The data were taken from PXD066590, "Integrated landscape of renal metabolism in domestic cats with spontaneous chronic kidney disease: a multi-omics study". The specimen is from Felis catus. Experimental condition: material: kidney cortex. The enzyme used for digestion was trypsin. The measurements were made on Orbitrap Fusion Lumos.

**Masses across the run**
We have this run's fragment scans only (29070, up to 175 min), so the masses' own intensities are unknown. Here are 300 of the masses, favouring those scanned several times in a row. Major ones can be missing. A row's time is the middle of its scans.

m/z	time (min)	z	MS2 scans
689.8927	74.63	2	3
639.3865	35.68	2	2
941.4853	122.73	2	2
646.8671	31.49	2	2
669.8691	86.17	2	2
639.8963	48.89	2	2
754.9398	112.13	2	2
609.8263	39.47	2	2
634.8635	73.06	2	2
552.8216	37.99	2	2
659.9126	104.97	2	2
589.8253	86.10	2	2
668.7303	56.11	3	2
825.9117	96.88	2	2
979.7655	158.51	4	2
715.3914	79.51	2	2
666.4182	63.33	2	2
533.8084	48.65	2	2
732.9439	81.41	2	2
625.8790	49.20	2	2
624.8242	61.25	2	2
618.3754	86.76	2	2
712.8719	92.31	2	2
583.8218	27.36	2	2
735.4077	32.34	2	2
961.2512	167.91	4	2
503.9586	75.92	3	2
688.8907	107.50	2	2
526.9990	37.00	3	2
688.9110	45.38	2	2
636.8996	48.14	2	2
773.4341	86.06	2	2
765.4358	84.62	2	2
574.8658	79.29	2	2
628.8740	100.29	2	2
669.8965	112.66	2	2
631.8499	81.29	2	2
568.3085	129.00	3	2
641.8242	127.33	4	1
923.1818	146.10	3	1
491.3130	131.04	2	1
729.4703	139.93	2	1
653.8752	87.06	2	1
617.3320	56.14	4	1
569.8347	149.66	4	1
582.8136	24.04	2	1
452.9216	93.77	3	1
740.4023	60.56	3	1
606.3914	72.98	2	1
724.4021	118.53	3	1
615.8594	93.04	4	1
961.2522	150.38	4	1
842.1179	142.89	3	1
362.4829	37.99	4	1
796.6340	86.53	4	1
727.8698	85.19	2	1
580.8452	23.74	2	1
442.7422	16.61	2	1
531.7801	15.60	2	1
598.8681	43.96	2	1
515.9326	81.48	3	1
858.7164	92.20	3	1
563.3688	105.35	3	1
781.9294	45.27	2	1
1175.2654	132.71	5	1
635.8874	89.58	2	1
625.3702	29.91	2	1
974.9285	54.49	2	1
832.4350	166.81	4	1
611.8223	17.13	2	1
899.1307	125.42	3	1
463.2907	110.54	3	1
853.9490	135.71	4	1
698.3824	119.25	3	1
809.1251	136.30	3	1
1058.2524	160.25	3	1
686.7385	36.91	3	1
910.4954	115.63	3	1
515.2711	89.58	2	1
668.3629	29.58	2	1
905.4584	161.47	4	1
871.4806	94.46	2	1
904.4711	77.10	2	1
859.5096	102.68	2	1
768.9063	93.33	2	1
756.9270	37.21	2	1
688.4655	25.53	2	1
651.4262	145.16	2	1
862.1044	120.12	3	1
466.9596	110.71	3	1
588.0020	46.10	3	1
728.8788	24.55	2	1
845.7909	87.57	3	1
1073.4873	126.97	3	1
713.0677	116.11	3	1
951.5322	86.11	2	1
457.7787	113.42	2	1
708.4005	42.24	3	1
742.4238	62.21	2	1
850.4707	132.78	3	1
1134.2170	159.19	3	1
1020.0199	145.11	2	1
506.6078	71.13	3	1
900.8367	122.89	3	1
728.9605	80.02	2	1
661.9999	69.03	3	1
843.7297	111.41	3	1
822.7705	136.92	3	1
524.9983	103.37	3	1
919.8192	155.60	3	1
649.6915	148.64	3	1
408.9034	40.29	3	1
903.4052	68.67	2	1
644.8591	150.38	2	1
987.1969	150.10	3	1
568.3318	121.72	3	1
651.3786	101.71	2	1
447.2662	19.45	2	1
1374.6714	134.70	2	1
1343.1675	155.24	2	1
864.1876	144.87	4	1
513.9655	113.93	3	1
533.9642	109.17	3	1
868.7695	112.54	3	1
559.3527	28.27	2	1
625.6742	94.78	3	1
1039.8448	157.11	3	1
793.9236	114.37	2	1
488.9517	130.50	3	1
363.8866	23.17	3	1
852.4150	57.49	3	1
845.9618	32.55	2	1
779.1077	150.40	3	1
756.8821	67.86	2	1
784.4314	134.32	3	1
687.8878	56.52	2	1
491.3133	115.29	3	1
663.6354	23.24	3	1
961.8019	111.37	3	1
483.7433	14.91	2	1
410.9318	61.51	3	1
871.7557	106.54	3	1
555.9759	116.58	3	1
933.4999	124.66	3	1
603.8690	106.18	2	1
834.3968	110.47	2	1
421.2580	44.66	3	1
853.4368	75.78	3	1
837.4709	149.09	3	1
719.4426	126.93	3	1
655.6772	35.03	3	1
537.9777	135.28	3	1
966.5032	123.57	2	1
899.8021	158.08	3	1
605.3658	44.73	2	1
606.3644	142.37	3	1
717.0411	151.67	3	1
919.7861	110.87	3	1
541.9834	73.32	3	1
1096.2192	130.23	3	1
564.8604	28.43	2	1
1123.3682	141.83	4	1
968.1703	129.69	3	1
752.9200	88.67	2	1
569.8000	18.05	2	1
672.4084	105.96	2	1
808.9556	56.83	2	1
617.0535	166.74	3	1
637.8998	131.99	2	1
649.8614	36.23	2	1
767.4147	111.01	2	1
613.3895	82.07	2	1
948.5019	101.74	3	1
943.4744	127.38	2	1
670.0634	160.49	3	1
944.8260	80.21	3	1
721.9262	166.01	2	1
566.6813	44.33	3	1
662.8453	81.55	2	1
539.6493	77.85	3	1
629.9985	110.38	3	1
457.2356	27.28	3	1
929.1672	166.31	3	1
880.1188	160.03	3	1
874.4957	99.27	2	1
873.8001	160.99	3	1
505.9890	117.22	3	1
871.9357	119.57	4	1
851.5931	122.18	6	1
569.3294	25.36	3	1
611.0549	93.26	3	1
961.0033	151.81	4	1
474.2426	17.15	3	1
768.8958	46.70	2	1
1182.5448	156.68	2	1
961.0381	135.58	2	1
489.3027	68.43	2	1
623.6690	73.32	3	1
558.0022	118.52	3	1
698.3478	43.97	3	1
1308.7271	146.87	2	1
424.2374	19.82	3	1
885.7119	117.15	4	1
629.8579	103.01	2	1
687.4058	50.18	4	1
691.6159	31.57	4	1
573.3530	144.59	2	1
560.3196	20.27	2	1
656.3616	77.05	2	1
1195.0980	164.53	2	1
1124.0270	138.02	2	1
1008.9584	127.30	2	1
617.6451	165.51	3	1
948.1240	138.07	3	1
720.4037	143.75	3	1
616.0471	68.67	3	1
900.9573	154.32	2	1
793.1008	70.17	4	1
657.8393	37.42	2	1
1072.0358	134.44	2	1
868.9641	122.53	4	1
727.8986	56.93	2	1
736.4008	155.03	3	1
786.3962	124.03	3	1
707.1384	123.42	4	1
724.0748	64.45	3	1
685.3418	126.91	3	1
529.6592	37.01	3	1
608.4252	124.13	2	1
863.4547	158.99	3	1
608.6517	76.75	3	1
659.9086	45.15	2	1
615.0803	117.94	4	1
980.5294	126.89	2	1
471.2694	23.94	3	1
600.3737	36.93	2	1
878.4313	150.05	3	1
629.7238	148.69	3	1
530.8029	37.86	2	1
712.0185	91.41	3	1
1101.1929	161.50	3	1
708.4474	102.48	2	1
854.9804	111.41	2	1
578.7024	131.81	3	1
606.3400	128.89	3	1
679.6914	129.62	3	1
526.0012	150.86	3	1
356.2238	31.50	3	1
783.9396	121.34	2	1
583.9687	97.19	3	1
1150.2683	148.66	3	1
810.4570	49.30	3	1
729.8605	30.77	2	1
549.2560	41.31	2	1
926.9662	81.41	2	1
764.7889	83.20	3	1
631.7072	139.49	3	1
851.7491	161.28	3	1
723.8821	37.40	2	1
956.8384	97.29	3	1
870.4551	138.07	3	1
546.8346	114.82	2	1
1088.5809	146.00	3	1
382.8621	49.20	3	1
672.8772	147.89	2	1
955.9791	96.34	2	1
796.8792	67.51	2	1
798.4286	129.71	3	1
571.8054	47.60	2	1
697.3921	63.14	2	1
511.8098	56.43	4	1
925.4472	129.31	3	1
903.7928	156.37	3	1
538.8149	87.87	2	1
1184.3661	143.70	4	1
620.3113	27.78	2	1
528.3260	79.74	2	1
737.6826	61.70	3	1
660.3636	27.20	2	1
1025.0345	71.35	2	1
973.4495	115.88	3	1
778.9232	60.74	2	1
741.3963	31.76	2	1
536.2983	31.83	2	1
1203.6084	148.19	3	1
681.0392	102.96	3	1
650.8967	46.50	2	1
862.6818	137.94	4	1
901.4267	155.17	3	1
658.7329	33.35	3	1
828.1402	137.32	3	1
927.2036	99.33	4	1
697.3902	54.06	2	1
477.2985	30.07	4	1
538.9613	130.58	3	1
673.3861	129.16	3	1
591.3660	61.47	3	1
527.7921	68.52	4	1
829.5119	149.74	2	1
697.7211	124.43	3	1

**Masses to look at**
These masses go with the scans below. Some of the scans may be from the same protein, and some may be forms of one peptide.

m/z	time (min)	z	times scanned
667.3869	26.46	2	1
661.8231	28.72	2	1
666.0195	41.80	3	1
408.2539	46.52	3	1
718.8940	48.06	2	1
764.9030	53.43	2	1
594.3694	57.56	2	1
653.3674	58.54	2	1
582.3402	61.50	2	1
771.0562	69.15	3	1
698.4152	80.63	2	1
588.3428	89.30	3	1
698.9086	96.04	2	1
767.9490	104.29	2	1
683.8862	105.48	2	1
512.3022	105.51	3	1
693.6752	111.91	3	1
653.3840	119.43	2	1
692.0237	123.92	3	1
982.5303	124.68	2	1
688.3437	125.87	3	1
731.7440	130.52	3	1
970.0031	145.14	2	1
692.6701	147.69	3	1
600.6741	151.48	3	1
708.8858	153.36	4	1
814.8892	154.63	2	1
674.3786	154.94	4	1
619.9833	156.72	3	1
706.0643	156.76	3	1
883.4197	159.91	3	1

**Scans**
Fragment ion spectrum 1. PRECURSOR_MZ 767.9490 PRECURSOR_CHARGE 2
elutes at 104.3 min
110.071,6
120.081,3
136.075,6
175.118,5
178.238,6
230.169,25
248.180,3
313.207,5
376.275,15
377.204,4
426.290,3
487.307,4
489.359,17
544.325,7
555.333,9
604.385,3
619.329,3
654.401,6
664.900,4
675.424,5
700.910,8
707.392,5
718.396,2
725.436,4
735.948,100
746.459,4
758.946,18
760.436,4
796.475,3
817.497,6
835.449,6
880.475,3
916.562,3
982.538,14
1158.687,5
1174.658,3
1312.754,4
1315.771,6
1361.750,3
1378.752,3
First choice: [+229.1629]-M[+15.9949]LEVAAADIK[+229.1629]
ID confidence: confident, 99%
Lower-ranked matches: none found
Fragment annotation: 230.17 [whole tag] | 376.28 [y1] | 377.20 [b1] | 426.29 [b2-CH4SO] | 489.36 [y2] | 555.33 [b3-CH4SO] | 604.39 [y3] | 619.33 [b3] | 654.40 [b4-CH4SO] | 675.42 [y4] | 718.40 [b4] | 725.44 [b5-CH4SO] | 735.95 [precursor-CH4SO^2+] | 746.46 [y5] | 758.95 [precursor-H2O^2+] | 796.48 [b6-CH4SO] | 817.50 [y6] | 916.56 [y7] | 982.54 [b8-CH4SO] | 1158.69 [y9]

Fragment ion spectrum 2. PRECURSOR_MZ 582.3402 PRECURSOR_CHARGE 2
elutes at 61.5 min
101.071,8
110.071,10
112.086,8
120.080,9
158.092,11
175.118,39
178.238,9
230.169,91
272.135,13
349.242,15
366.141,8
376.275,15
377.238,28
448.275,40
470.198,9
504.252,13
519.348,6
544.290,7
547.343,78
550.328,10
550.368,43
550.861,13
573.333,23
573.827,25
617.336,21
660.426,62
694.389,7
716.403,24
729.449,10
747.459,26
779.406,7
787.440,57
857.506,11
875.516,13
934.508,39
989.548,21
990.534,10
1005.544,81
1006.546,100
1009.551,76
First choice: [+229.1629]-FAVLSQNR
ID confidence: confident, 99%
Lower-ranked matches: none found
Fragment annotation: 101.07 [Q immonium] | 112.09 [R-NH3 immonium] | 120.08 [F immonium] | 158.09 [y1-NH3] | 175.12 [y1] | 230.17 [whole tag] | 272.14 [y2-NH3] | 349.24 [a1] | 377.24 [b1] | 448.28 [b2] | 504.25 [y4] | 519.35 [a3] | 547.34 [b3] | 573.33 [precursor-H2O^2+] | 573.83 [precursor-NH3^2+] | 617.34 [y5] | 660.43 [b4] | 716.40 [y6] | 729.45 [b5-H2O] | 747.46 [b5] | 787.44 [y7] | 857.51 [b6-H2O] | 875.52 [b6]

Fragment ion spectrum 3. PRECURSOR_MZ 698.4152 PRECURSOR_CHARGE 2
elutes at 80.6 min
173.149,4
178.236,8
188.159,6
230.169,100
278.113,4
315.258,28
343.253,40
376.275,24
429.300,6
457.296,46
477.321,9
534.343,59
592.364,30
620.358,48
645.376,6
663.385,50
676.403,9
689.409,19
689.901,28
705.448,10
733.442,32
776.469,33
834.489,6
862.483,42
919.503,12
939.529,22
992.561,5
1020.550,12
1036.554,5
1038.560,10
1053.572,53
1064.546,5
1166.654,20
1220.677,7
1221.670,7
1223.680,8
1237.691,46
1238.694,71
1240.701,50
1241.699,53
First choice: [+229.1629]-LNYIEGTK[+229.1629]
ID confidence: confident, 99%
Lower-ranked matches: none found
Fragment annotation: 230.17 [whole tag] | 278.11 [NY internal] | 315.26 [a1] | 343.25 [b1] | 376.28 [y1] | 429.30 [a2] | 457.30 [b2] | 477.32 [y2] | 534.34 [y3] | 592.36 [a3] | 620.36 [b3] | 645.38 [y4-H2O] | 663.39 [y4] | 689.41 [precursor-H2O^2+] | 689.90 [precursor-NH3^2+] | 705.45 [a4] | 733.44 [b4] | 776.47 [y5] | 834.49 [a5] | 862.48 [b5] | 919.50 [b6] | 939.53 [y6] | 992.56 [a7] | 1020.55 [b7] | 1036.55 [y7-NH3] | 1053.57 [y7]

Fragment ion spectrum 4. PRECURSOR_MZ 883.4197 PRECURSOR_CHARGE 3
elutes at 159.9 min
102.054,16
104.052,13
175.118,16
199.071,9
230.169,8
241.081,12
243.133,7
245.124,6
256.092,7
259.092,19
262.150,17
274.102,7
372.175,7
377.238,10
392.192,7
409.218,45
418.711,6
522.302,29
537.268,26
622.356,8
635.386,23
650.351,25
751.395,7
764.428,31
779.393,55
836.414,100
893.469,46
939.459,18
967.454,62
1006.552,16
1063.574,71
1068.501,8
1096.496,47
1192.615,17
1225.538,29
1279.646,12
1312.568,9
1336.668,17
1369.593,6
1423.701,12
First choice: [+229.1629]-FC[+57.0215]LEGMEESGSEGLEELIFSR
ID confidence: confident, 99%
Lower-ranked matches: none found
Fragment annotation: 102.05 [E immonium] | 104.05 [M immonium] | 175.12 [y1] | 230.17 [whole tag] | 241.08 [EE-H2O internal] | 243.13 [LE internal] | 245.12 [y2-NH3] | 256.09 [ESG-H2O internal] | 259.09 [EE internal] | 262.15 [y2] | 274.10 [ESG internal] | 372.18 [LEE internal] | 377.24 [b1] | 392.19 [y3-NH3] | 409.22 [y3] | 522.30 [y4] | 537.27 [b2] | 622.36 [a3] | 635.39 [y5] | 650.35 [b3] | 751.40 [a4] | 764.43 [y6] | 779.39 [b4] | 836.41 [b5] | 893.47 [y7] | 939.46 [a6] | 967.45 [b6] | 1006.55 [y8] | 1063.57 [y9] | 1068.50 [a7] | 1096.50 [b7] | 1192.62 [y10] | 1225.54 [b8] | 1279.65 [y11] | 1312.57 [b9] | 1336.67 [y12] | 1369.59 [b10] | 1423.70 [y13]

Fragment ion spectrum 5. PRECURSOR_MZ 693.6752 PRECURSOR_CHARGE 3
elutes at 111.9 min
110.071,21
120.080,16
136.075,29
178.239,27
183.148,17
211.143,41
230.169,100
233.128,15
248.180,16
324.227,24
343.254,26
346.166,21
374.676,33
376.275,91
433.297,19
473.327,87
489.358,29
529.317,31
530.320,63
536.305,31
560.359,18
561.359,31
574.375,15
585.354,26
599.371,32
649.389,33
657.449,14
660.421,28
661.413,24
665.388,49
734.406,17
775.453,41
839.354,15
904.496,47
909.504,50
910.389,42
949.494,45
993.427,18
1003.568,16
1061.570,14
First choice: [+229.1629]-DYNC[+57.0215]GAM[+15.9949]LPYIC[+57.0215]K[+229.1629]
ID confidence: confident, 99%
Lower-ranked matches: none found
Fragment annotation: 136.08 [Y immonium] | 230.17 [whole tag] | 376.28 [y1] | 536.31 [y2] | 649.39 [y3] | 839.35 [b5] | 909.50 [y5] | 910.39 [b6] | 993.43 [b7-CH4SO]

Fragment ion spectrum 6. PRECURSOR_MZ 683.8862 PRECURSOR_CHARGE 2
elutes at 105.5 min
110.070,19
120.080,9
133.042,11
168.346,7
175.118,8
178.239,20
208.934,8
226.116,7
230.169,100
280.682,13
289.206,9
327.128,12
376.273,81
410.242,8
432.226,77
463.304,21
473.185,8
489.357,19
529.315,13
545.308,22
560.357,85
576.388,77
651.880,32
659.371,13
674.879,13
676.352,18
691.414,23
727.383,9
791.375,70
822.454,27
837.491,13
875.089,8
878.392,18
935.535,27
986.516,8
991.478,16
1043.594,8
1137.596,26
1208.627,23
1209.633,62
First choice: [+229.1629]-SDIMDSLK[+229.1629]
ID confidence: confident, 99%
Lower-ranked matches: none found
Fragment annotation: 230.17 [whole tag] | 289.21 [a1] | 376.27 [y1] | 432.23 [b2] | 489.36 [y2] | 545.31 [b3] | 576.39 [y3] | 674.88 [precursor-H2O^2+] | 676.35 [b4] | 691.41 [y4] | 791.38 [b5] | 822.45 [y5] | 935.54 [y6]

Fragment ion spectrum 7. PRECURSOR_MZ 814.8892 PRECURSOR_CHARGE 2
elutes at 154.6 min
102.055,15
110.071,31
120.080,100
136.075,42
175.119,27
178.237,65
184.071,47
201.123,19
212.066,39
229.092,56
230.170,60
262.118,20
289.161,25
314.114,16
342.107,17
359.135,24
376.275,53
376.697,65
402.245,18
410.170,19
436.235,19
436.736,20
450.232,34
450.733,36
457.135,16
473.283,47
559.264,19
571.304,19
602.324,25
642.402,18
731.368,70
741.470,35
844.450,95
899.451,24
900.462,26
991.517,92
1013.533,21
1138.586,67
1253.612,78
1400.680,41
First choice: NNFDFFIEEALGGR
ID confidence: confident, 99%
Lower-ranked matches: none found
Fragment annotation: 102.06 [E immonium] | 120.08 [F immonium] | 175.12 [y1] | 212.07 [b2-NH3] | 229.09 [b2] | 262.12 [NF internal] | 289.16 [y3] | 359.14 [b3-NH3] | 402.25 [y4] | 410.17 [FDF internal] | 473.28 [y5] | 602.32 [y6] | 731.37 [y7] | 844.45 [y8] | 991.52 [y9] | 1138.59 [y10] | 1253.61 [y11] | 1400.68 [y12]

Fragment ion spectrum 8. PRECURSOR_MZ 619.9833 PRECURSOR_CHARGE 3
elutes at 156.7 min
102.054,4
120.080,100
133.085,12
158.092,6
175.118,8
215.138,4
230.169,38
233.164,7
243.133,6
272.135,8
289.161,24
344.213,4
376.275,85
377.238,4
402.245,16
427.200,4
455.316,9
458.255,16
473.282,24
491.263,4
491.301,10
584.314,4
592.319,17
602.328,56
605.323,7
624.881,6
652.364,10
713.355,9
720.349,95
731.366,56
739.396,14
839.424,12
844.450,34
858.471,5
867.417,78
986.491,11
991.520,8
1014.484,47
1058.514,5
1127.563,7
Relative to scan 7, the neutral mass is about 229.16 Da heavier. Shared peaks include that scan's y1, y3, y4, y5, y6, y7, y8 and y9. Shifted by that mass: scan 7's b2 to 458.26.
First choice: [+229.1629]-NNFDFFIEEALGGR
ID confidence: confident, 99%
Lower-ranked matches: none found
Fragment annotation: 102.05 [E immonium] | 120.08 [F immonium] | 158.09 [y1-NH3] | 175.12 [y1] | 215.14 [IE-CO internal] | 230.17 [whole tag] | 243.13 [IE internal] | 272.14 [y3-NH3] | 289.16 [y3] | 344.21 [b1] | 402.25 [y4] | 458.26 [b2] | 473.28 [y5] | 584.31 [y6-H2O] | 602.33 [y6] | 605.32 [b3] | 713.36 [y7-H2O] | 720.35 [b4] | 731.37 [y7] | 839.42 [a5] | 844.45 [y8] | 867.42 [b5] | 986.49 [a6] | 991.52 [y9] | 1014.48 [b6] | 1127.56 [b7]

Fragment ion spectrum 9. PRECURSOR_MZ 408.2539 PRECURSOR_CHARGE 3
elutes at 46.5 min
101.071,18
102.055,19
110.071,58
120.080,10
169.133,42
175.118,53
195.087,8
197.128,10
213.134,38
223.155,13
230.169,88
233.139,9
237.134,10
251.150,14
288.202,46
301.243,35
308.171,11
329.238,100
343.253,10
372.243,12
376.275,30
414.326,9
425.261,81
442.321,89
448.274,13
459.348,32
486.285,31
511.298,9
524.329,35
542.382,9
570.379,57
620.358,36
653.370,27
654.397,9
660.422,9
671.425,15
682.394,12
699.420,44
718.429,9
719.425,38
First choice: [+229.1629]-VLQEVHLR
ID confidence: confident, 99%
Lower-ranked matches: none found
Fragment annotation: 101.07 [Q immonium] | 102.06 [E immonium] | 110.07 [H immonium] | 175.12 [y1] | 213.13 [y3^2+] | 223.16 [HL-CO internal] | 230.17 [whole tag] | 237.13 [VH internal] | 251.15 [HL internal] | 288.20 [y2] | 301.24 [a1] | 329.24 [b1] | 414.33 [a2] | 425.26 [y3] | 442.32 [b2] | 524.33 [y4] | 542.38 [a3] | 570.38 [b3] | 653.37 [y5] | 671.43 [a4] | 682.39 [b4-NH3] | 699.42 [b4]

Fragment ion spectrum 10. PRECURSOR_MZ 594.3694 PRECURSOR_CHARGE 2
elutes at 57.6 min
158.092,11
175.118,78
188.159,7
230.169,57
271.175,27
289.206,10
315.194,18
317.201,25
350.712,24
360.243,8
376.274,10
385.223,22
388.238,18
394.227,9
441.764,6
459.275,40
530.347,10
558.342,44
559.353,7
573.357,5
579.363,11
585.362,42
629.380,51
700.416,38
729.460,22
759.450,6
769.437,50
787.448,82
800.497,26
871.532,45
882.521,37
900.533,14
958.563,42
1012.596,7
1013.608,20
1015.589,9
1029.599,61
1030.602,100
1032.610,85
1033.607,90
First choice: [+229.1629]-SAAVAASIIR
ID confidence: confident, 99%
Lower-ranked matches: none found
Fragment annotation: 158.09 [y1-NH3] | 175.12 [y1] | 230.17 [whole tag] | 271.18 [y2-NH3] | 289.21 [a1] | 317.20 [b1] | 360.24 [a2] | 388.24 [b2] | 459.28 [b3] | 530.35 [a4] | 558.34 [b4] | 559.35 [y5] | 585.36 [precursor-H2O^2+] | 629.38 [b5] | 700.42 [b6] | 729.46 [y7] | 759.45 [a7] | 769.44 [b7-H2O] | 787.45 [b7] | 800.50 [y8] | 871.53 [y9] | 882.52 [b8-H2O] | 900.53 [b8] | 1013.61 [b9]

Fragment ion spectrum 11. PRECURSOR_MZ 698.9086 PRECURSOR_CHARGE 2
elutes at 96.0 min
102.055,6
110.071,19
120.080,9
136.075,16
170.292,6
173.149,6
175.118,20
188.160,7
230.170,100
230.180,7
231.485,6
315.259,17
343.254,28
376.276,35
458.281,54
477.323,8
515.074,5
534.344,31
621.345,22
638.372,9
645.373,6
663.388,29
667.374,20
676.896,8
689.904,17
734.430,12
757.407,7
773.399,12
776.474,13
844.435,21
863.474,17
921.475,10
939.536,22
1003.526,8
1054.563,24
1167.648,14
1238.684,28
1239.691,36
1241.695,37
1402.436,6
Relative to scan 3, the neutral mass is about 0.99 Da heavier. The peaks in common include that scan's b1, y1, y2, y3, y4, y5 and y6. Moved by the same mass: that scan's b2 to 458.28, b3 to 621.35, b4 to 734.43, b5 to 863.47, y7 to 1054.56.
First choice: [+229.1629]-LN[+0.9840]YIEGTK[+229.1629]
ID confidence: confident, 99%
Lower-ranked matches: none found
Fragment annotation: 102.06 [E immonium] | 136.08 [Y immonium] | 230.17 [whole tag] | 315.26 [a1] | 343.25 [b1] | 376.28 [y1] | 458.28 [b2] | 477.32 [y2] | 534.34 [y3] | 621.35 [b3] | 645.37 [y4-H2O] | 663.39 [y4] | 689.90 [precursor-H2O^2+] | 734.43 [b4] | 776.47 [y5] | 863.47 [b5] | 939.54 [y6] | 1003.53 [b7-H2O] | 1054.56 [y7]

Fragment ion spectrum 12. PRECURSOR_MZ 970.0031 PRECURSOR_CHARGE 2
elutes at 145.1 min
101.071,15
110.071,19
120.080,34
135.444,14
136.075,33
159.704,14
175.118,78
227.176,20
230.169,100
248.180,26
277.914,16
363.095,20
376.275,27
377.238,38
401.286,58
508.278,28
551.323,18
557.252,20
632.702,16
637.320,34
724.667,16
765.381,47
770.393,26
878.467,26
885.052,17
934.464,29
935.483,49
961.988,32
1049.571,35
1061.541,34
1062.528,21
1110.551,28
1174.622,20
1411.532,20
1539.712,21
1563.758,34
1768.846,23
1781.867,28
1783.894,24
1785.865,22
First choice: [+229.1629]-FMEQLGIQC[+57.0215]SDLLR
ID confidence: confident, 99%
Lower-ranked matches: none found
Fragment annotation: 101.07 [Q immonium] | 120.08 [F immonium] | 175.12 [y1] | 230.17 [whole tag] | 363.10 [C[+57.0215]SD internal] | 377.24 [b1] | 401.29 [y3] | 508.28 [b2] | 637.32 [b3] | 765.38 [b4] | 878.47 [b5] | 935.48 [b6] | 1061.54 [y9] | 1174.62 [y10]

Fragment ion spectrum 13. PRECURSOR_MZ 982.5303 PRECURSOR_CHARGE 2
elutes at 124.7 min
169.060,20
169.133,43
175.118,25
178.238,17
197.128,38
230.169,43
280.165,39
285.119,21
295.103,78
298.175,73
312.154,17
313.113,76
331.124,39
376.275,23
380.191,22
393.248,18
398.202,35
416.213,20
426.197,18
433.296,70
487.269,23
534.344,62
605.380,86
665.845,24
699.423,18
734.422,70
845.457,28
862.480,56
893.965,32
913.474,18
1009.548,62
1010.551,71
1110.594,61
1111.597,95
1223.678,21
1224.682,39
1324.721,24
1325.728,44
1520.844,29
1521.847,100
First choice: EGGSIPVTLTFQEATGK[+229.1629]
ID confidence: confident, 99%
Lower-ranked matches: none found
Fragment annotation: 169.06 [b2-H2O] | 169.13 [PV-CO internal] | 197.13 [PV internal] | 230.17 [whole tag] | 280.17 [SIP-H2O internal] | 298.18 [SIP internal] | 313.11 [b4-H2O] | 331.12 [b4] | 376.28 [y1] | 426.20 [b5-H2O] | 433.30 [y2] | 534.34 [y3] | 605.38 [y4] | 734.42 [y5] | 845.46 [y6-NH3] | 862.48 [y6] | 1009.55 [y7] | 1010.55 [y7 13C] | 1110.59 [y8] | 1223.68 [y9] | 1324.72 [y10] | 1520.84 [y12]

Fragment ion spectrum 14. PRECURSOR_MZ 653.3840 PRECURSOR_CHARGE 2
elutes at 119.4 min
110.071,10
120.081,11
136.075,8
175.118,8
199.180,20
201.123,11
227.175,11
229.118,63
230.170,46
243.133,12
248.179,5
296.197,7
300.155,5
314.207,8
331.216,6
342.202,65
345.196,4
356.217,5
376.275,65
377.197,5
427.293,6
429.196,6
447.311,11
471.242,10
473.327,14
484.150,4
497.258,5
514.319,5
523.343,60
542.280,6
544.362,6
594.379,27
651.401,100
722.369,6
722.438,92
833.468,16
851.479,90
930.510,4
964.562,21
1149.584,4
First choice: IDLIEAGAFK[+229.1629]
ID confidence: confident, 99%
Lower-ranked matches: none found
Fragment annotation: 120.08 [F immonium] | 199.18 [LI-CO internal] | 201.12 [a2] | 227.18 [LI internal] | 229.12 [b2] | 230.17 [whole tag] | 243.13 [IE internal] | 314.21 [a3] | 342.20 [b3] | 356.22 [LIE internal] | 376.28 [y1] | 471.24 [DLIE internal] | 523.34 [y2] | 594.38 [y3] | 651.40 [y4] | 722.44 [y5] | 833.47 [y6-H2O] | 851.48 [y6] | 964.56 [y7]

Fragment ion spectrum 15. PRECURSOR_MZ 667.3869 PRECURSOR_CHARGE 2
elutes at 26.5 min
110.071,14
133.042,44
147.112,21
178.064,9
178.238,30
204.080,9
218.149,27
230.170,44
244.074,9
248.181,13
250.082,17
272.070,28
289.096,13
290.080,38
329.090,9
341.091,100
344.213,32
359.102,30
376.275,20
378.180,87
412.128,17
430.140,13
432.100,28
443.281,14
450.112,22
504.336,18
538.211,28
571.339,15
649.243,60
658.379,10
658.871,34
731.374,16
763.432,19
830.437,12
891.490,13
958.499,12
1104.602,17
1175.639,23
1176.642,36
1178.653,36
First choice: [+229.1629]-NVQC[+57.0215]VQK[+229.1629]
ID confidence: confident, 99%
Lower-ranked matches: none found
Fragment annotation: 133.04 [C(cam) immonium] | 230.17 [whole tag] | 344.21 [b1] | 376.28 [y1] | 443.28 [b2] | 504.34 [y2] | 571.34 [b3] | 658.38 [precursor-H2O^2+] | 658.87 [precursor-NH3^2+] | 731.37 [b4] | 763.43 [y4] | 830.44 [b5] | 891.49 [y5] | 958.50 [b6]

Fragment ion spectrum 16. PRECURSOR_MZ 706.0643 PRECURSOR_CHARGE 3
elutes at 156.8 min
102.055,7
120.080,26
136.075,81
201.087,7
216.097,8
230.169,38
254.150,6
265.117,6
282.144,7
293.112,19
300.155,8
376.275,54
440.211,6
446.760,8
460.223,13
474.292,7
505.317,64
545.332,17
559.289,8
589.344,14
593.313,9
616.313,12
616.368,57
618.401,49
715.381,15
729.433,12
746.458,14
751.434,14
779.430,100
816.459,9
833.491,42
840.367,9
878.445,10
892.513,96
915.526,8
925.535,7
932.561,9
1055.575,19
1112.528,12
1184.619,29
First choice: [+229.1629]-MLAAYLYEVSQLEK[+229.1629]
ID confidence: confident, 99%
Lower-ranked matches: none found
Fragment annotation: 102.06 [E immonium] | 136.08 [Y immonium] | 216.10 [SQ internal] | 230.17 [whole tag] | 265.12 [YE-CO internal] | 293.11 [YE internal] | 376.28 [y1] | 474.29 [b2] | 505.32 [y2] | 545.33 [b3] | 616.37 [b4] | 618.40 [y3] | 729.43 [y4-NH3] | 746.46 [y4] | 751.43 [a5] | 779.43 [b5] | 816.46 [y5-NH3] | 833.49 [y5] | 892.51 [b6] | 915.53 [y6-NH3] | 932.56 [y6] | 1055.58 [b7] | 1184.62 [b8]

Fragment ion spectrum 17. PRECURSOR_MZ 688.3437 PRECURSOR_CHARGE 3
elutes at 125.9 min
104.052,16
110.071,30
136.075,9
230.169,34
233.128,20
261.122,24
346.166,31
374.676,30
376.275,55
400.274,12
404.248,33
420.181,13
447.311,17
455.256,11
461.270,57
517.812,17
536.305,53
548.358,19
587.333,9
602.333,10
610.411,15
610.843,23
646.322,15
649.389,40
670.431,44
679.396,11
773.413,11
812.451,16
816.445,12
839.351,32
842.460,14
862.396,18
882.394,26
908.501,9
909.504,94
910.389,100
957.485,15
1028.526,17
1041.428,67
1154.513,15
Compared with scan 5, the neutral mass is about 15.99 Da lighter. The peaks in common include that scan's b5, b6, y1, y2, y3 and y5.
First choice: [+229.1629]-DYNC[+57.0215]GAMLPYIC[+57.0215]K[+229.1629]
ID confidence: confident, 99%
Lower-ranked matches: none found
Fragment annotation: 104.05 [M immonium] | 136.08 [Y immonium] | 230.17 [whole tag] | 233.13 [PY-CO internal] | 261.12 [PY internal] | 376.28 [y1] | 455.26 [y5^2+] | 536.31 [y2] | 649.39 [y3] | 812.45 [y4] | 839.35 [b5] | 882.39 [a6] | 909.50 [y5] | 910.39 [b6] | 1041.43 [b7] | 1154.51 [b8]

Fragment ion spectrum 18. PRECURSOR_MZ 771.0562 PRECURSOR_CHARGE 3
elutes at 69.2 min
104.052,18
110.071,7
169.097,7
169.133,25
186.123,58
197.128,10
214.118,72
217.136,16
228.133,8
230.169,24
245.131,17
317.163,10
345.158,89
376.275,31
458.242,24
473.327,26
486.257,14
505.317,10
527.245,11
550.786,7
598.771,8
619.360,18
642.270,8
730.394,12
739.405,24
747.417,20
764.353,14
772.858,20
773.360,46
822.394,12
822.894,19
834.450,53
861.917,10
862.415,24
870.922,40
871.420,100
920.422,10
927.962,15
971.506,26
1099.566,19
First choice: NVMLLPVGSADDGAHSQNEK[+229.1629]
ID confidence: confident, 99%
Lower-ranked matches: none found
Fragment annotation: 104.05 [M immonium] | 110.07 [H immonium] | 169.13 [PV-CO internal] | 186.12 [a2] | 197.13 [PV internal] | 214.12 [b2] | 217.14 [ML-CO internal] | 230.17 [whole tag] | 245.13 [ML internal] | 317.16 [a3] | 345.16 [b3] | 376.28 [y1] | 458.24 [b4] | 486.26 [y6^2+] | 505.32 [y2] | 527.25 [PVGSAD internal] | 619.36 [y3] | 730.39 [y4-NH3] | 747.42 [y4] | 772.86 [y13^2+] | 822.39 [y14^2+] | 822.89 [y14^2+ 13C] | 834.45 [y5] | 861.92 [y15-H2O^2+] | 870.92 [y15^2+] | 971.51 [y6] | 1099.57 [y8]

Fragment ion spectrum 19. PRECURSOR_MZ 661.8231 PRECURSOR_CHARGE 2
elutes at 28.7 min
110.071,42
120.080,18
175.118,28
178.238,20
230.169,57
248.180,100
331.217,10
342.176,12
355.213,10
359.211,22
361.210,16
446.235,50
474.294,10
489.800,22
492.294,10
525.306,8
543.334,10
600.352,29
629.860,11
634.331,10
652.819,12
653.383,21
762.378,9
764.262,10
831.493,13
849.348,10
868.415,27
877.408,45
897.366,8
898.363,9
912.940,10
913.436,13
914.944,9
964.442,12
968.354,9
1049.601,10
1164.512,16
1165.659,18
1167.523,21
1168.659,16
First choice: [+229.1629]-MLC[+57.0215]QDSPSR
ID confidence: confident, 99%
Lower-ranked matches: none found
Fragment annotation: 175.12 [y1] | 230.17 [whole tag] | 342.18 [y3-NH3] | 361.21 [b1] | 446.24 [y4] | 474.29 [b2] | 634.33 [b3] | 652.82 [precursor-H2O^2+] | 762.38 [b4] | 849.35 [y7] | 877.41 [b5] | 964.44 [b6]

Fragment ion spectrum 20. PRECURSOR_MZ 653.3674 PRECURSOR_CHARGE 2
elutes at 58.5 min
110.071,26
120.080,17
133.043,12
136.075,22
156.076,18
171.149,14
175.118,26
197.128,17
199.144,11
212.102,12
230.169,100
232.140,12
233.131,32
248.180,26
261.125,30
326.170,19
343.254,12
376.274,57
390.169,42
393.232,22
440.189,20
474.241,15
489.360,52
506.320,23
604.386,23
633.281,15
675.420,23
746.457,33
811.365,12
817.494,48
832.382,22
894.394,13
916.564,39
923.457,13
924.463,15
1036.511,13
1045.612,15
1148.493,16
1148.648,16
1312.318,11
Against scan 1, this peptide measures about 229.16 Da lighter. Shared peaks include that scan's y1, y2, y3, y4, y5, y6 and y7. Shifted by that mass: that scan's b3 to 390.17.
First choice: M[+15.9949]LEVAAADIK[+229.1629]
ID confidence: confident, 99%
Lower-ranked matches: none found
Fragment annotation: 197.13 [b2-CH4SO] | 230.17 [whole tag] | 233.13 [a2] | 261.13 [b2] | 326.17 [b3-CH4SO] | 376.27 [y1] | 390.17 [b3] | 489.36 [y2] | 604.39 [y3] | 675.42 [y4] | 746.46 [y5] | 817.49 [y6] | 916.56 [y7] | 1045.61 [y8]

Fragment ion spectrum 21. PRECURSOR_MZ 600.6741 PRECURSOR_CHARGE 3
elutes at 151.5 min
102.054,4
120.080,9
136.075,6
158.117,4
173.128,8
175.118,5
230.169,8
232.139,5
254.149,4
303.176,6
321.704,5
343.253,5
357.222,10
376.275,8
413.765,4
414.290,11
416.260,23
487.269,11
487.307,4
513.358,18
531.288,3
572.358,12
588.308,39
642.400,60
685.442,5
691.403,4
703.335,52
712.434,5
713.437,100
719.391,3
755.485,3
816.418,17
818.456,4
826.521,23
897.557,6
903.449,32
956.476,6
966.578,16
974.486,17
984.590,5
First choice: [+229.1629]-LAVEALASLDGDLAGR
ID confidence: confident, 99%
Lower-ranked matches: none found
Fragment annotation: 102.05 [E immonium] | 175.12 [y1] | 230.17 [whole tag] | 232.14 [y2] | 303.18 [y3] | 343.25 [b1] | 414.29 [b2] | 416.26 [y4] | 513.36 [b3] | 531.29 [y5] | 588.31 [y6] | 642.40 [b4] | 685.44 [a5] | 703.34 [y7] | 713.44 [b5] | 816.42 [y8] | 826.52 [b6] | 897.56 [b7] | 903.45 [y9] | 956.48 [y10-H2O] | 966.58 [b8-H2O] | 974.49 [y10] | 984.59 [b8]

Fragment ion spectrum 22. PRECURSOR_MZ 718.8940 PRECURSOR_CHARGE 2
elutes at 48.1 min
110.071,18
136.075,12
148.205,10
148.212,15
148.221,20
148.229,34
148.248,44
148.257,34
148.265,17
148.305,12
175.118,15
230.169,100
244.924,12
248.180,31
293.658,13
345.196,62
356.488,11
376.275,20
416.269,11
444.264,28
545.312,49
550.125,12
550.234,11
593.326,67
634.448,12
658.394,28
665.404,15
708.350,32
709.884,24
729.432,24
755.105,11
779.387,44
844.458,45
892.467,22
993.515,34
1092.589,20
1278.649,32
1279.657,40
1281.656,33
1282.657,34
First choice: [+229.1629]-DVTIADC[+57.0215]GK[+229.1629]
ID confidence: confident, 99%
Lower-ranked matches: none found
Fragment annotation: 230.17 [whole tag] | 345.20 [b1] | 376.28 [y1] | 416.27 [a2] | 444.26 [b2] | 545.31 [b3] | 593.33 [y3] | 658.39 [b4] | 708.35 [y4] | 709.88 [precursor-H2O^2+] | 729.43 [b5] | 779.39 [y5] | 844.46 [b6] | 892.47 [y6] | 993.52 [y7] | 1092.59 [y8]

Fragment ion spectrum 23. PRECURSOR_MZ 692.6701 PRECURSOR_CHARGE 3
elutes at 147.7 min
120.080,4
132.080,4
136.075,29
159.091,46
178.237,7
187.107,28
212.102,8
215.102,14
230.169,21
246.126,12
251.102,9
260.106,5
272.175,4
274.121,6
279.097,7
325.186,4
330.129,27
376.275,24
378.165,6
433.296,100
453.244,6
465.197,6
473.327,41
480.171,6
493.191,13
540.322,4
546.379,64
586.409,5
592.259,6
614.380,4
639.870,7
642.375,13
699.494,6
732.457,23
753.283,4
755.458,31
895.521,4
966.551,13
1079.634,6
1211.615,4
First choice: DVDYVC[+57.0215]ISDNYWLGK[+229.1629]
ID confidence: confident, 99%
Lower-ranked matches: none found
Fragment annotation: 136.08 [Y immonium] | 159.09 [W immonium] | 187.11 [a2] | 215.10 [b2] | 230.17 [whole tag] | 246.13 [C[+57.0215]I-CO internal] | 251.10 [DY-CO internal] | 260.11 [VC[+57.0215] internal] | 274.12 [C[+57.0215]I internal] | 279.10 [DY internal] | 330.13 [b3] | 376.28 [y1] | 378.17 [VDY internal] | 433.30 [y2] | 465.20 [a4] | 480.17 [SDNY internal] | 493.19 [b4] | 546.38 [y3] | 592.26 [b5] | 732.46 [y4] | 895.52 [y5] | 1211.62 [y8]

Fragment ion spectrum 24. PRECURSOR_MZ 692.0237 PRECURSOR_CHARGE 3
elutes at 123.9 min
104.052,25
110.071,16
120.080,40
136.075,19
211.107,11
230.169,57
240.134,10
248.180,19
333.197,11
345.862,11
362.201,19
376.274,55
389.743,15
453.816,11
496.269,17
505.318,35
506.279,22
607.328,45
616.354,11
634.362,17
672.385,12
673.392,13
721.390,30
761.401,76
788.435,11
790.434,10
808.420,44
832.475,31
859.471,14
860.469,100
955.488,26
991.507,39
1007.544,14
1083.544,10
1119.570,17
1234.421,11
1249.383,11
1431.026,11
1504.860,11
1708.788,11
First choice: [+229.1629]-FETPGVMQFSSEEK[+229.1629]
ID confidence: confident, 99%
Lower-ranked matches: none found
Fragment annotation: 104.05 [M immonium] | 120.08 [F immonium] | 230.17 [whole tag] | 376.27 [y1] | 505.32 [y2] | 506.28 [b2] | 607.33 [b3] | 616.35 [y3-H2O] | 634.36 [y3] | 721.39 [y4] | 761.40 [b5] | 808.42 [y5] | 832.48 [a6] | 860.47 [b6] | 955.49 [y6] | 991.51 [b7] | 1083.54 [y7] | 1119.57 [b8]

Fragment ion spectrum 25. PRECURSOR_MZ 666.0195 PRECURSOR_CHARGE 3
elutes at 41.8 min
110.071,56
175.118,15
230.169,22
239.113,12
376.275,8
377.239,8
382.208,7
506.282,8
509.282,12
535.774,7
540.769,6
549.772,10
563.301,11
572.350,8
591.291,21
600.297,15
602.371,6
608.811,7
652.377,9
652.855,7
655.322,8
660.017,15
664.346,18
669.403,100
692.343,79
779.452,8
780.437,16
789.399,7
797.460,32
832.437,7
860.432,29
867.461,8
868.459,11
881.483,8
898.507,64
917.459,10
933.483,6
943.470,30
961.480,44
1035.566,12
First choice: [+229.1629]-FEGEPATHTQPGVQLR
ID confidence: confident, 99%
Lower-ranked matches: none found
Fragment annotation: 110.07 [H immonium] | 175.12 [y1] | 230.17 [whole tag] | 239.11 [TH internal] | 377.24 [b1] | 382.21 [QPGV internal] | 506.28 [b2] | 509.28 [y9-H2O^2+] | 540.77 [b8-H2O^2+] | 549.77 [b8^2+] | 563.30 [b3] | 572.35 [y5] | 591.29 [b9-H2O^2+] | 600.30 [b9^2+] | 652.38 [y6-NH3] | 652.86 [y12^2+] | 655.32 [b10-H2O^2+] | 660.02 [precursor-H2O^3+] | 664.35 [a4] | 669.40 [y6] | 692.34 [b4] | 780.44 [y7-NH3] | 789.40 [b5] | 797.46 [y7] | 832.44 [a6] | 860.43 [b6] | 881.48 [y8-NH3] | 898.51 [y8] | 933.48 [a7] | 943.47 [b7-H2O] | 961.48 [b7] | 1035.57 [y9]

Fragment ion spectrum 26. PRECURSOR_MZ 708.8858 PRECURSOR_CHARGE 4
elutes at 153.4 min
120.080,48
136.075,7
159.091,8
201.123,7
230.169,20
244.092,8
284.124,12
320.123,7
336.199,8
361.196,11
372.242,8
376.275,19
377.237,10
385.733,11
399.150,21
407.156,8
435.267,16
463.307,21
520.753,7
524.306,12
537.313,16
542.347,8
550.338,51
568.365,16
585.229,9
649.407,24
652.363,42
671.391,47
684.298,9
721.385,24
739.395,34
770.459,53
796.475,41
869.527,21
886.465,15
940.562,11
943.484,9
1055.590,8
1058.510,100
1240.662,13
First choice: [+229.1629]-AIQEVVADGAGLPGEDWVFVSSK[+229.1629]
ID confidence: confident, 99%
Lower-ranked matches: none found
Fragment annotation: 120.08 [F immonium] | 159.09 [W immonium] | 230.17 [whole tag] | 244.09 [ADG internal] | 284.12 [PGE internal] | 376.28 [y1] | 399.15 [PGED internal] | 463.31 [y2] | 542.35 [b3] | 550.34 [y3] | 585.23 [PGEDW internal] | 649.41 [y4] | 671.39 [b4] | 684.30 [PGEDWV internal] | 770.46 [b5] | 796.48 [y5] | 869.53 [b6] | 940.56 [b7] | 1055.59 [b8] | 1240.66 [b11]

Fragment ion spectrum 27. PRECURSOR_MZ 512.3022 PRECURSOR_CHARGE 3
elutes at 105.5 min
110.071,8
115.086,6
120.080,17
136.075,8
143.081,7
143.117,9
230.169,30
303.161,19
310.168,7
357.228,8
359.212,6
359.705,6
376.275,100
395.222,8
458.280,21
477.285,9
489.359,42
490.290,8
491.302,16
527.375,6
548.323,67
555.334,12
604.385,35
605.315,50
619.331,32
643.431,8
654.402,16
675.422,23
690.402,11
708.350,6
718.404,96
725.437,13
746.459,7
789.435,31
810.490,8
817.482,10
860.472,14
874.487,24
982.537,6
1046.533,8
Same neutral mass as scan 1, at another charge. Shared peaks include scan 1's b3, b4, y1, y2, y3, y4 and y5.
First choice: [+229.1629]-M[+15.9949]LEVAAADIK[+229.1629]
ID confidence: confident, 99%
Lower-ranked matches: none found
Fragment annotation: 115.09 [AA-CO internal] | 143.08 [AA internal] | 230.17 [whole tag] | 376.28 [y1] | 489.36 [y2] | 490.29 [b2] | 555.33 [b3-CH4SO] | 604.39 [y3] | 619.33 [b3] | 654.40 [b4-CH4SO] | 675.42 [y4] | 690.40 [a4] | 718.40 [b4] | 725.44 [b5-CH4SO] | 746.46 [y5] | 789.44 [b5] | 860.47 [b6] | 982.54 [b8-CH4SO] | 1046.53 [b8]

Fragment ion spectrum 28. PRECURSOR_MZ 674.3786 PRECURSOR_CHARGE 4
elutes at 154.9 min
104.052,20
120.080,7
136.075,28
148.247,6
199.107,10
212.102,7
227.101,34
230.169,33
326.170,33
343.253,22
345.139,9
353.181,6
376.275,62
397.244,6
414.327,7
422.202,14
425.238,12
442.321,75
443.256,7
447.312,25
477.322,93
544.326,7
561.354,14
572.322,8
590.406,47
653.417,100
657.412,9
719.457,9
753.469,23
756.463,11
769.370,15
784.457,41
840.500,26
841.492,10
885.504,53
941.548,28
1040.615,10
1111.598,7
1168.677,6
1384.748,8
First choice: [+229.1629]-LVPNMTPEVVSEQVTSYLTK[+229.1629] picked at isotope +1
ID confidence: confident, 99%
Lower-ranked matches: none found
Fragment annotation: 104.05 [M immonium] | 136.08 [Y immonium] | 199.11 [TP internal] | 212.10 [PN internal] | 227.10 [PE internal] | 230.17 [whole tag] | 326.17 [PEV internal] | 343.25 [b1] | 345.14 [SEQ internal] | 376.28 [y1] | 414.33 [a2] | 425.24 [PEVV internal] | 442.32 [b2] | 477.32 [y2] | 590.41 [y3] | 653.42 [b4] | 753.47 [y4] | 756.46 [a5] | 784.46 [b5] | 840.50 [y5] | 885.50 [b6] | 941.55 [y6] | 1040.62 [y7] | 1111.60 [b8] | 1168.68 [y8] | 1384.75 [y10]

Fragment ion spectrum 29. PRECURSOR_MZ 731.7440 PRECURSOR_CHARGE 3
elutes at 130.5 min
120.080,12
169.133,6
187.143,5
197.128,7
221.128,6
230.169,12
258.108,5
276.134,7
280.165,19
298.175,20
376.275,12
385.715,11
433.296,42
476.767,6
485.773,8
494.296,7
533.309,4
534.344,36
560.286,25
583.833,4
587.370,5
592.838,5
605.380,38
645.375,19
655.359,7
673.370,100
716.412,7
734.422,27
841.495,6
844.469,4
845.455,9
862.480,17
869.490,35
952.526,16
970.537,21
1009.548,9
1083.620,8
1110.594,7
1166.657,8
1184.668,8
Compared with scan 13, the neutral mass is about 229.16 Da heavier. Shared peaks include that scan's y1, y2, y3, y4, y5, y6, y7 and y8. Moved by the same mass: that scan's b4 to 560.29.
First choice: [+229.1629]-EGGSIPVTLTFQEATGK[+229.1629]
ID confidence: confident, 99%
Lower-ranked matches: none found
Fragment annotation: 120.08 [F immonium] | 169.13 [PV-CO internal] | 197.13 [PV internal] | 230.17 [whole tag] | 258.11 [QE internal] | 276.13 [FQ internal] | 280.17 [SIP-H2O internal] | 298.18 [SIP internal] | 376.28 [y1] | 433.30 [y2] | 534.34 [y3] | 560.29 [b4] | 587.37 [y4-H2O] | 605.38 [y4] | 645.38 [a5] | 655.36 [b5-H2O] | 673.37 [b5] | 716.41 [y5-H2O] | 734.42 [y5] | 841.50 [a7] | 844.47 [y6-H2O] | 845.46 [y6-NH3] | 862.48 [y6] | 869.49 [b7] | 952.53 [b8-H2O] | 970.54 [b8] | 1009.55 [y7] | 1083.62 [b9] | 1110.59 [y8] | 1166.66 [b10-H2O] | 1184.67 [b10]

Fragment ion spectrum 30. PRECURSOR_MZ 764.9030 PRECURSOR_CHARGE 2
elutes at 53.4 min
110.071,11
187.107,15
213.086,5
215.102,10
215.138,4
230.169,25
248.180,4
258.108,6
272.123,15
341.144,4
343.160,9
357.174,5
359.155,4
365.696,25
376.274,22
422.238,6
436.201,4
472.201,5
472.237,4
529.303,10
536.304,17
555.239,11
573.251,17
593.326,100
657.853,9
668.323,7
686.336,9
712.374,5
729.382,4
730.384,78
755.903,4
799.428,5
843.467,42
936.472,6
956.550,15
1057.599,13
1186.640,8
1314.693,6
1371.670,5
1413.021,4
First choice: DVGAETLLHGC[+57.0215]K[+229.1629]
ID confidence: confident, 99%
Lower-ranked matches: none found
Fragment annotation: 110.07 [H immonium] | 187.11 [a2] | 215.10 [b2] | 215.14 [TL internal] | 230.17 [whole tag] | 258.11 [GAE internal] | 272.12 [b3] | 343.16 [b4] | 357.17 [VGAE internal] | 359.16 [GAET internal] | 376.27 [y1] | 472.20 [b5] | 529.30 [y7^2+] | 536.30 [y2] | 555.24 [b6-H2O] | 573.25 [b6] | 593.33 [y3] | 657.85 [y10^2+] | 668.32 [b7-H2O] | 686.34 [b7] | 712.37 [y4-H2O] | 730.38 [y4] | 755.90 [precursor-H2O^2+] | 843.47 [y5] | 936.47 [b9] | 956.55 [y6] | 1057.60 [y7] | 1186.64 [y8] | 1314.69 [y10]

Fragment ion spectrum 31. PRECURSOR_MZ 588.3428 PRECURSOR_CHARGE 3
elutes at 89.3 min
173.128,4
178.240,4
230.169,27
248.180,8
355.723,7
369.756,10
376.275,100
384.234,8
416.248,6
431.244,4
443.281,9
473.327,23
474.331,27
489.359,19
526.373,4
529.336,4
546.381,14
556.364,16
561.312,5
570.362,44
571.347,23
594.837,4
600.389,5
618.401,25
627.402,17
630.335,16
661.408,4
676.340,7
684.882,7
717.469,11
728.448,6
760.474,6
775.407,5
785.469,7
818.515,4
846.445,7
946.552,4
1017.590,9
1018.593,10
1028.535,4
First choice: [+229.1629]-AAALATGC[+57.0215]TVEIK[+229.1629]
ID confidence: confident, 99%
Lower-ranked matches: none found
Fragment annotation: 230.17 [whole tag] | 376.28 [y1] | 443.28 [b3] | 489.36 [y2] | 556.36 [b4] | 600.39 [y3-H2O] | 618.40 [y3] | 627.40 [b5] | 717.47 [y4] | 728.45 [b6] | 785.47 [b7] | 818.52 [y5] | 1028.54 [b9-H2O]

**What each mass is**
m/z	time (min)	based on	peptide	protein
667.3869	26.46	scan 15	[+229.1629]-NVQC[+57.0215]VQK[+229.1629]	Complement component C7 (A0ABI7YWA4)
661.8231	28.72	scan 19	[+229.1629]-MLC[+57.0215]QDSPSR	SERPINB9
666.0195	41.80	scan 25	[+229.1629]-FEGEPATHTQPGVQLR	a variant or close relative of SEPTIN11
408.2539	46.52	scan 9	[+229.1629]-VLQEVHLR	WDR11
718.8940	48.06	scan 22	[+229.1629]-DVTIADC[+57.0215]GK[+229.1629]	PPIB
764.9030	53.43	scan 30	DVGAETLLHGC[+57.0215]K[+229.1629]	CNDP2
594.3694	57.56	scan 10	[+229.1629]-SAAVAASIIR	UGT3A2
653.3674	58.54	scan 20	M[+15.9949]LEVAAADIK[+229.1629]	CNDP2
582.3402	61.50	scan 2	[+229.1629]-FAVLSQNR	HMGCLL1
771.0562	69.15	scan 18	NVMLLPVGSADDGAHSQNEK[+229.1629]	CNDP2
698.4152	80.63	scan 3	[+229.1629]-LNYIEGTK[+229.1629]	CNDP2
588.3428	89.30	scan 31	[+229.1629]-AAALATGC[+57.0215]TVEIK[+229.1629]	PM20D2
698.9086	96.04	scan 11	[+229.1629]-LN[+0.9840]YIEGTK[+229.1629]	CNDP2
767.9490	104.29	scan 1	[+229.1629]-M[+15.9949]LEVAAADIK[+229.1629]	CNDP2
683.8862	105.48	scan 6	[+229.1629]-SDIMDSLK[+229.1629]	UGT3A2
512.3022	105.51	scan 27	[+229.1629]-M[+15.9949]LEVAAADIK[+229.1629]	CNDP2
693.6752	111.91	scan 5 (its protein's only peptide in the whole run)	[+229.1629]-DYNC[+57.0215]GAM[+15.9949]LPYIC[+57.0215]K[+229.1629]	C-type lectin domain-containing protein (A0ABI7VYN0) (rests on one peptide)
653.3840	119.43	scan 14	IDLIEAGAFK[+229.1629]	PM20D2
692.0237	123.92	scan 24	[+229.1629]-FETPGVMQFSSEEK[+229.1629]	OGDHL
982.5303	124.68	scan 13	EGGSIPVTLTFQEATGK[+229.1629]	CNDP2
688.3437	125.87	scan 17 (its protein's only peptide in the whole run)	[+229.1629]-DYNC[+57.0215]GAMLPYIC[+57.0215]K[+229.1629]	C-type lectin domain-containing protein (A0ABI7VYN0) (rests on one peptide)
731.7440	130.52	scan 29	[+229.1629]-EGGSIPVTLTFQEATGK[+229.1629]	CNDP2
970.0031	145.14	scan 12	[+229.1629]-FMEQLGIQC[+57.0215]SDLLR	a variant or close relative of UGT3A2
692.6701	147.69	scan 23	DVDYVC[+57.0215]ISDNYWLGK[+229.1629]	CNDP2
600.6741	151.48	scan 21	[+229.1629]-LAVEALASLDGDLAGR	CKB
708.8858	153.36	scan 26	[+229.1629]-AIQEVVADGAGLPGEDWVFVSSK[+229.1629]	GFUS
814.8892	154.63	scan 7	NNFDFFIEEALGGR	UGT3A2
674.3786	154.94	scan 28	[+229.1629]-LVPNMTPEVVSEQVTSYLTK[+229.1629] picked at isotope +1	CNDP2
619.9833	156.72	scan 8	[+229.1629]-NNFDFFIEEALGGR	UGT3A2
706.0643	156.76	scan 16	[+229.1629]-MLAAYLYEVSQLEK[+229.1629]	CNDP2
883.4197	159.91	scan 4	[+229.1629]-FC[+57.0215]LEGMEESGSEGLEELIFSR	CNDP2

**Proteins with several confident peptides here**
- Scans 1, 3, 4, 11, 13, 16, 18, 20, 23, 27, 28, 29 and 30: 9 peptides of Cytosolic non-specific dipeptidase (CNDP2, A0ABI7X4T6). These scans cover residues 44-53, 160-180, 187-201, 290-301, 344-363, 414-450 and 454-475 of its 475 residues.
- Scans 6, 7, 8, 10 and 12: 4 peptides of UDP-glucuronosyltransferase (UGT3A2, A0ABI7Y5G0) or of its close relatives.
- Scans 14 and 31: 2 peptides of Xaa-Arg dipeptidase (PM20D2, A0ABI7XM68). These scans cover residues 168-177 and 293-305 of its 433 residues.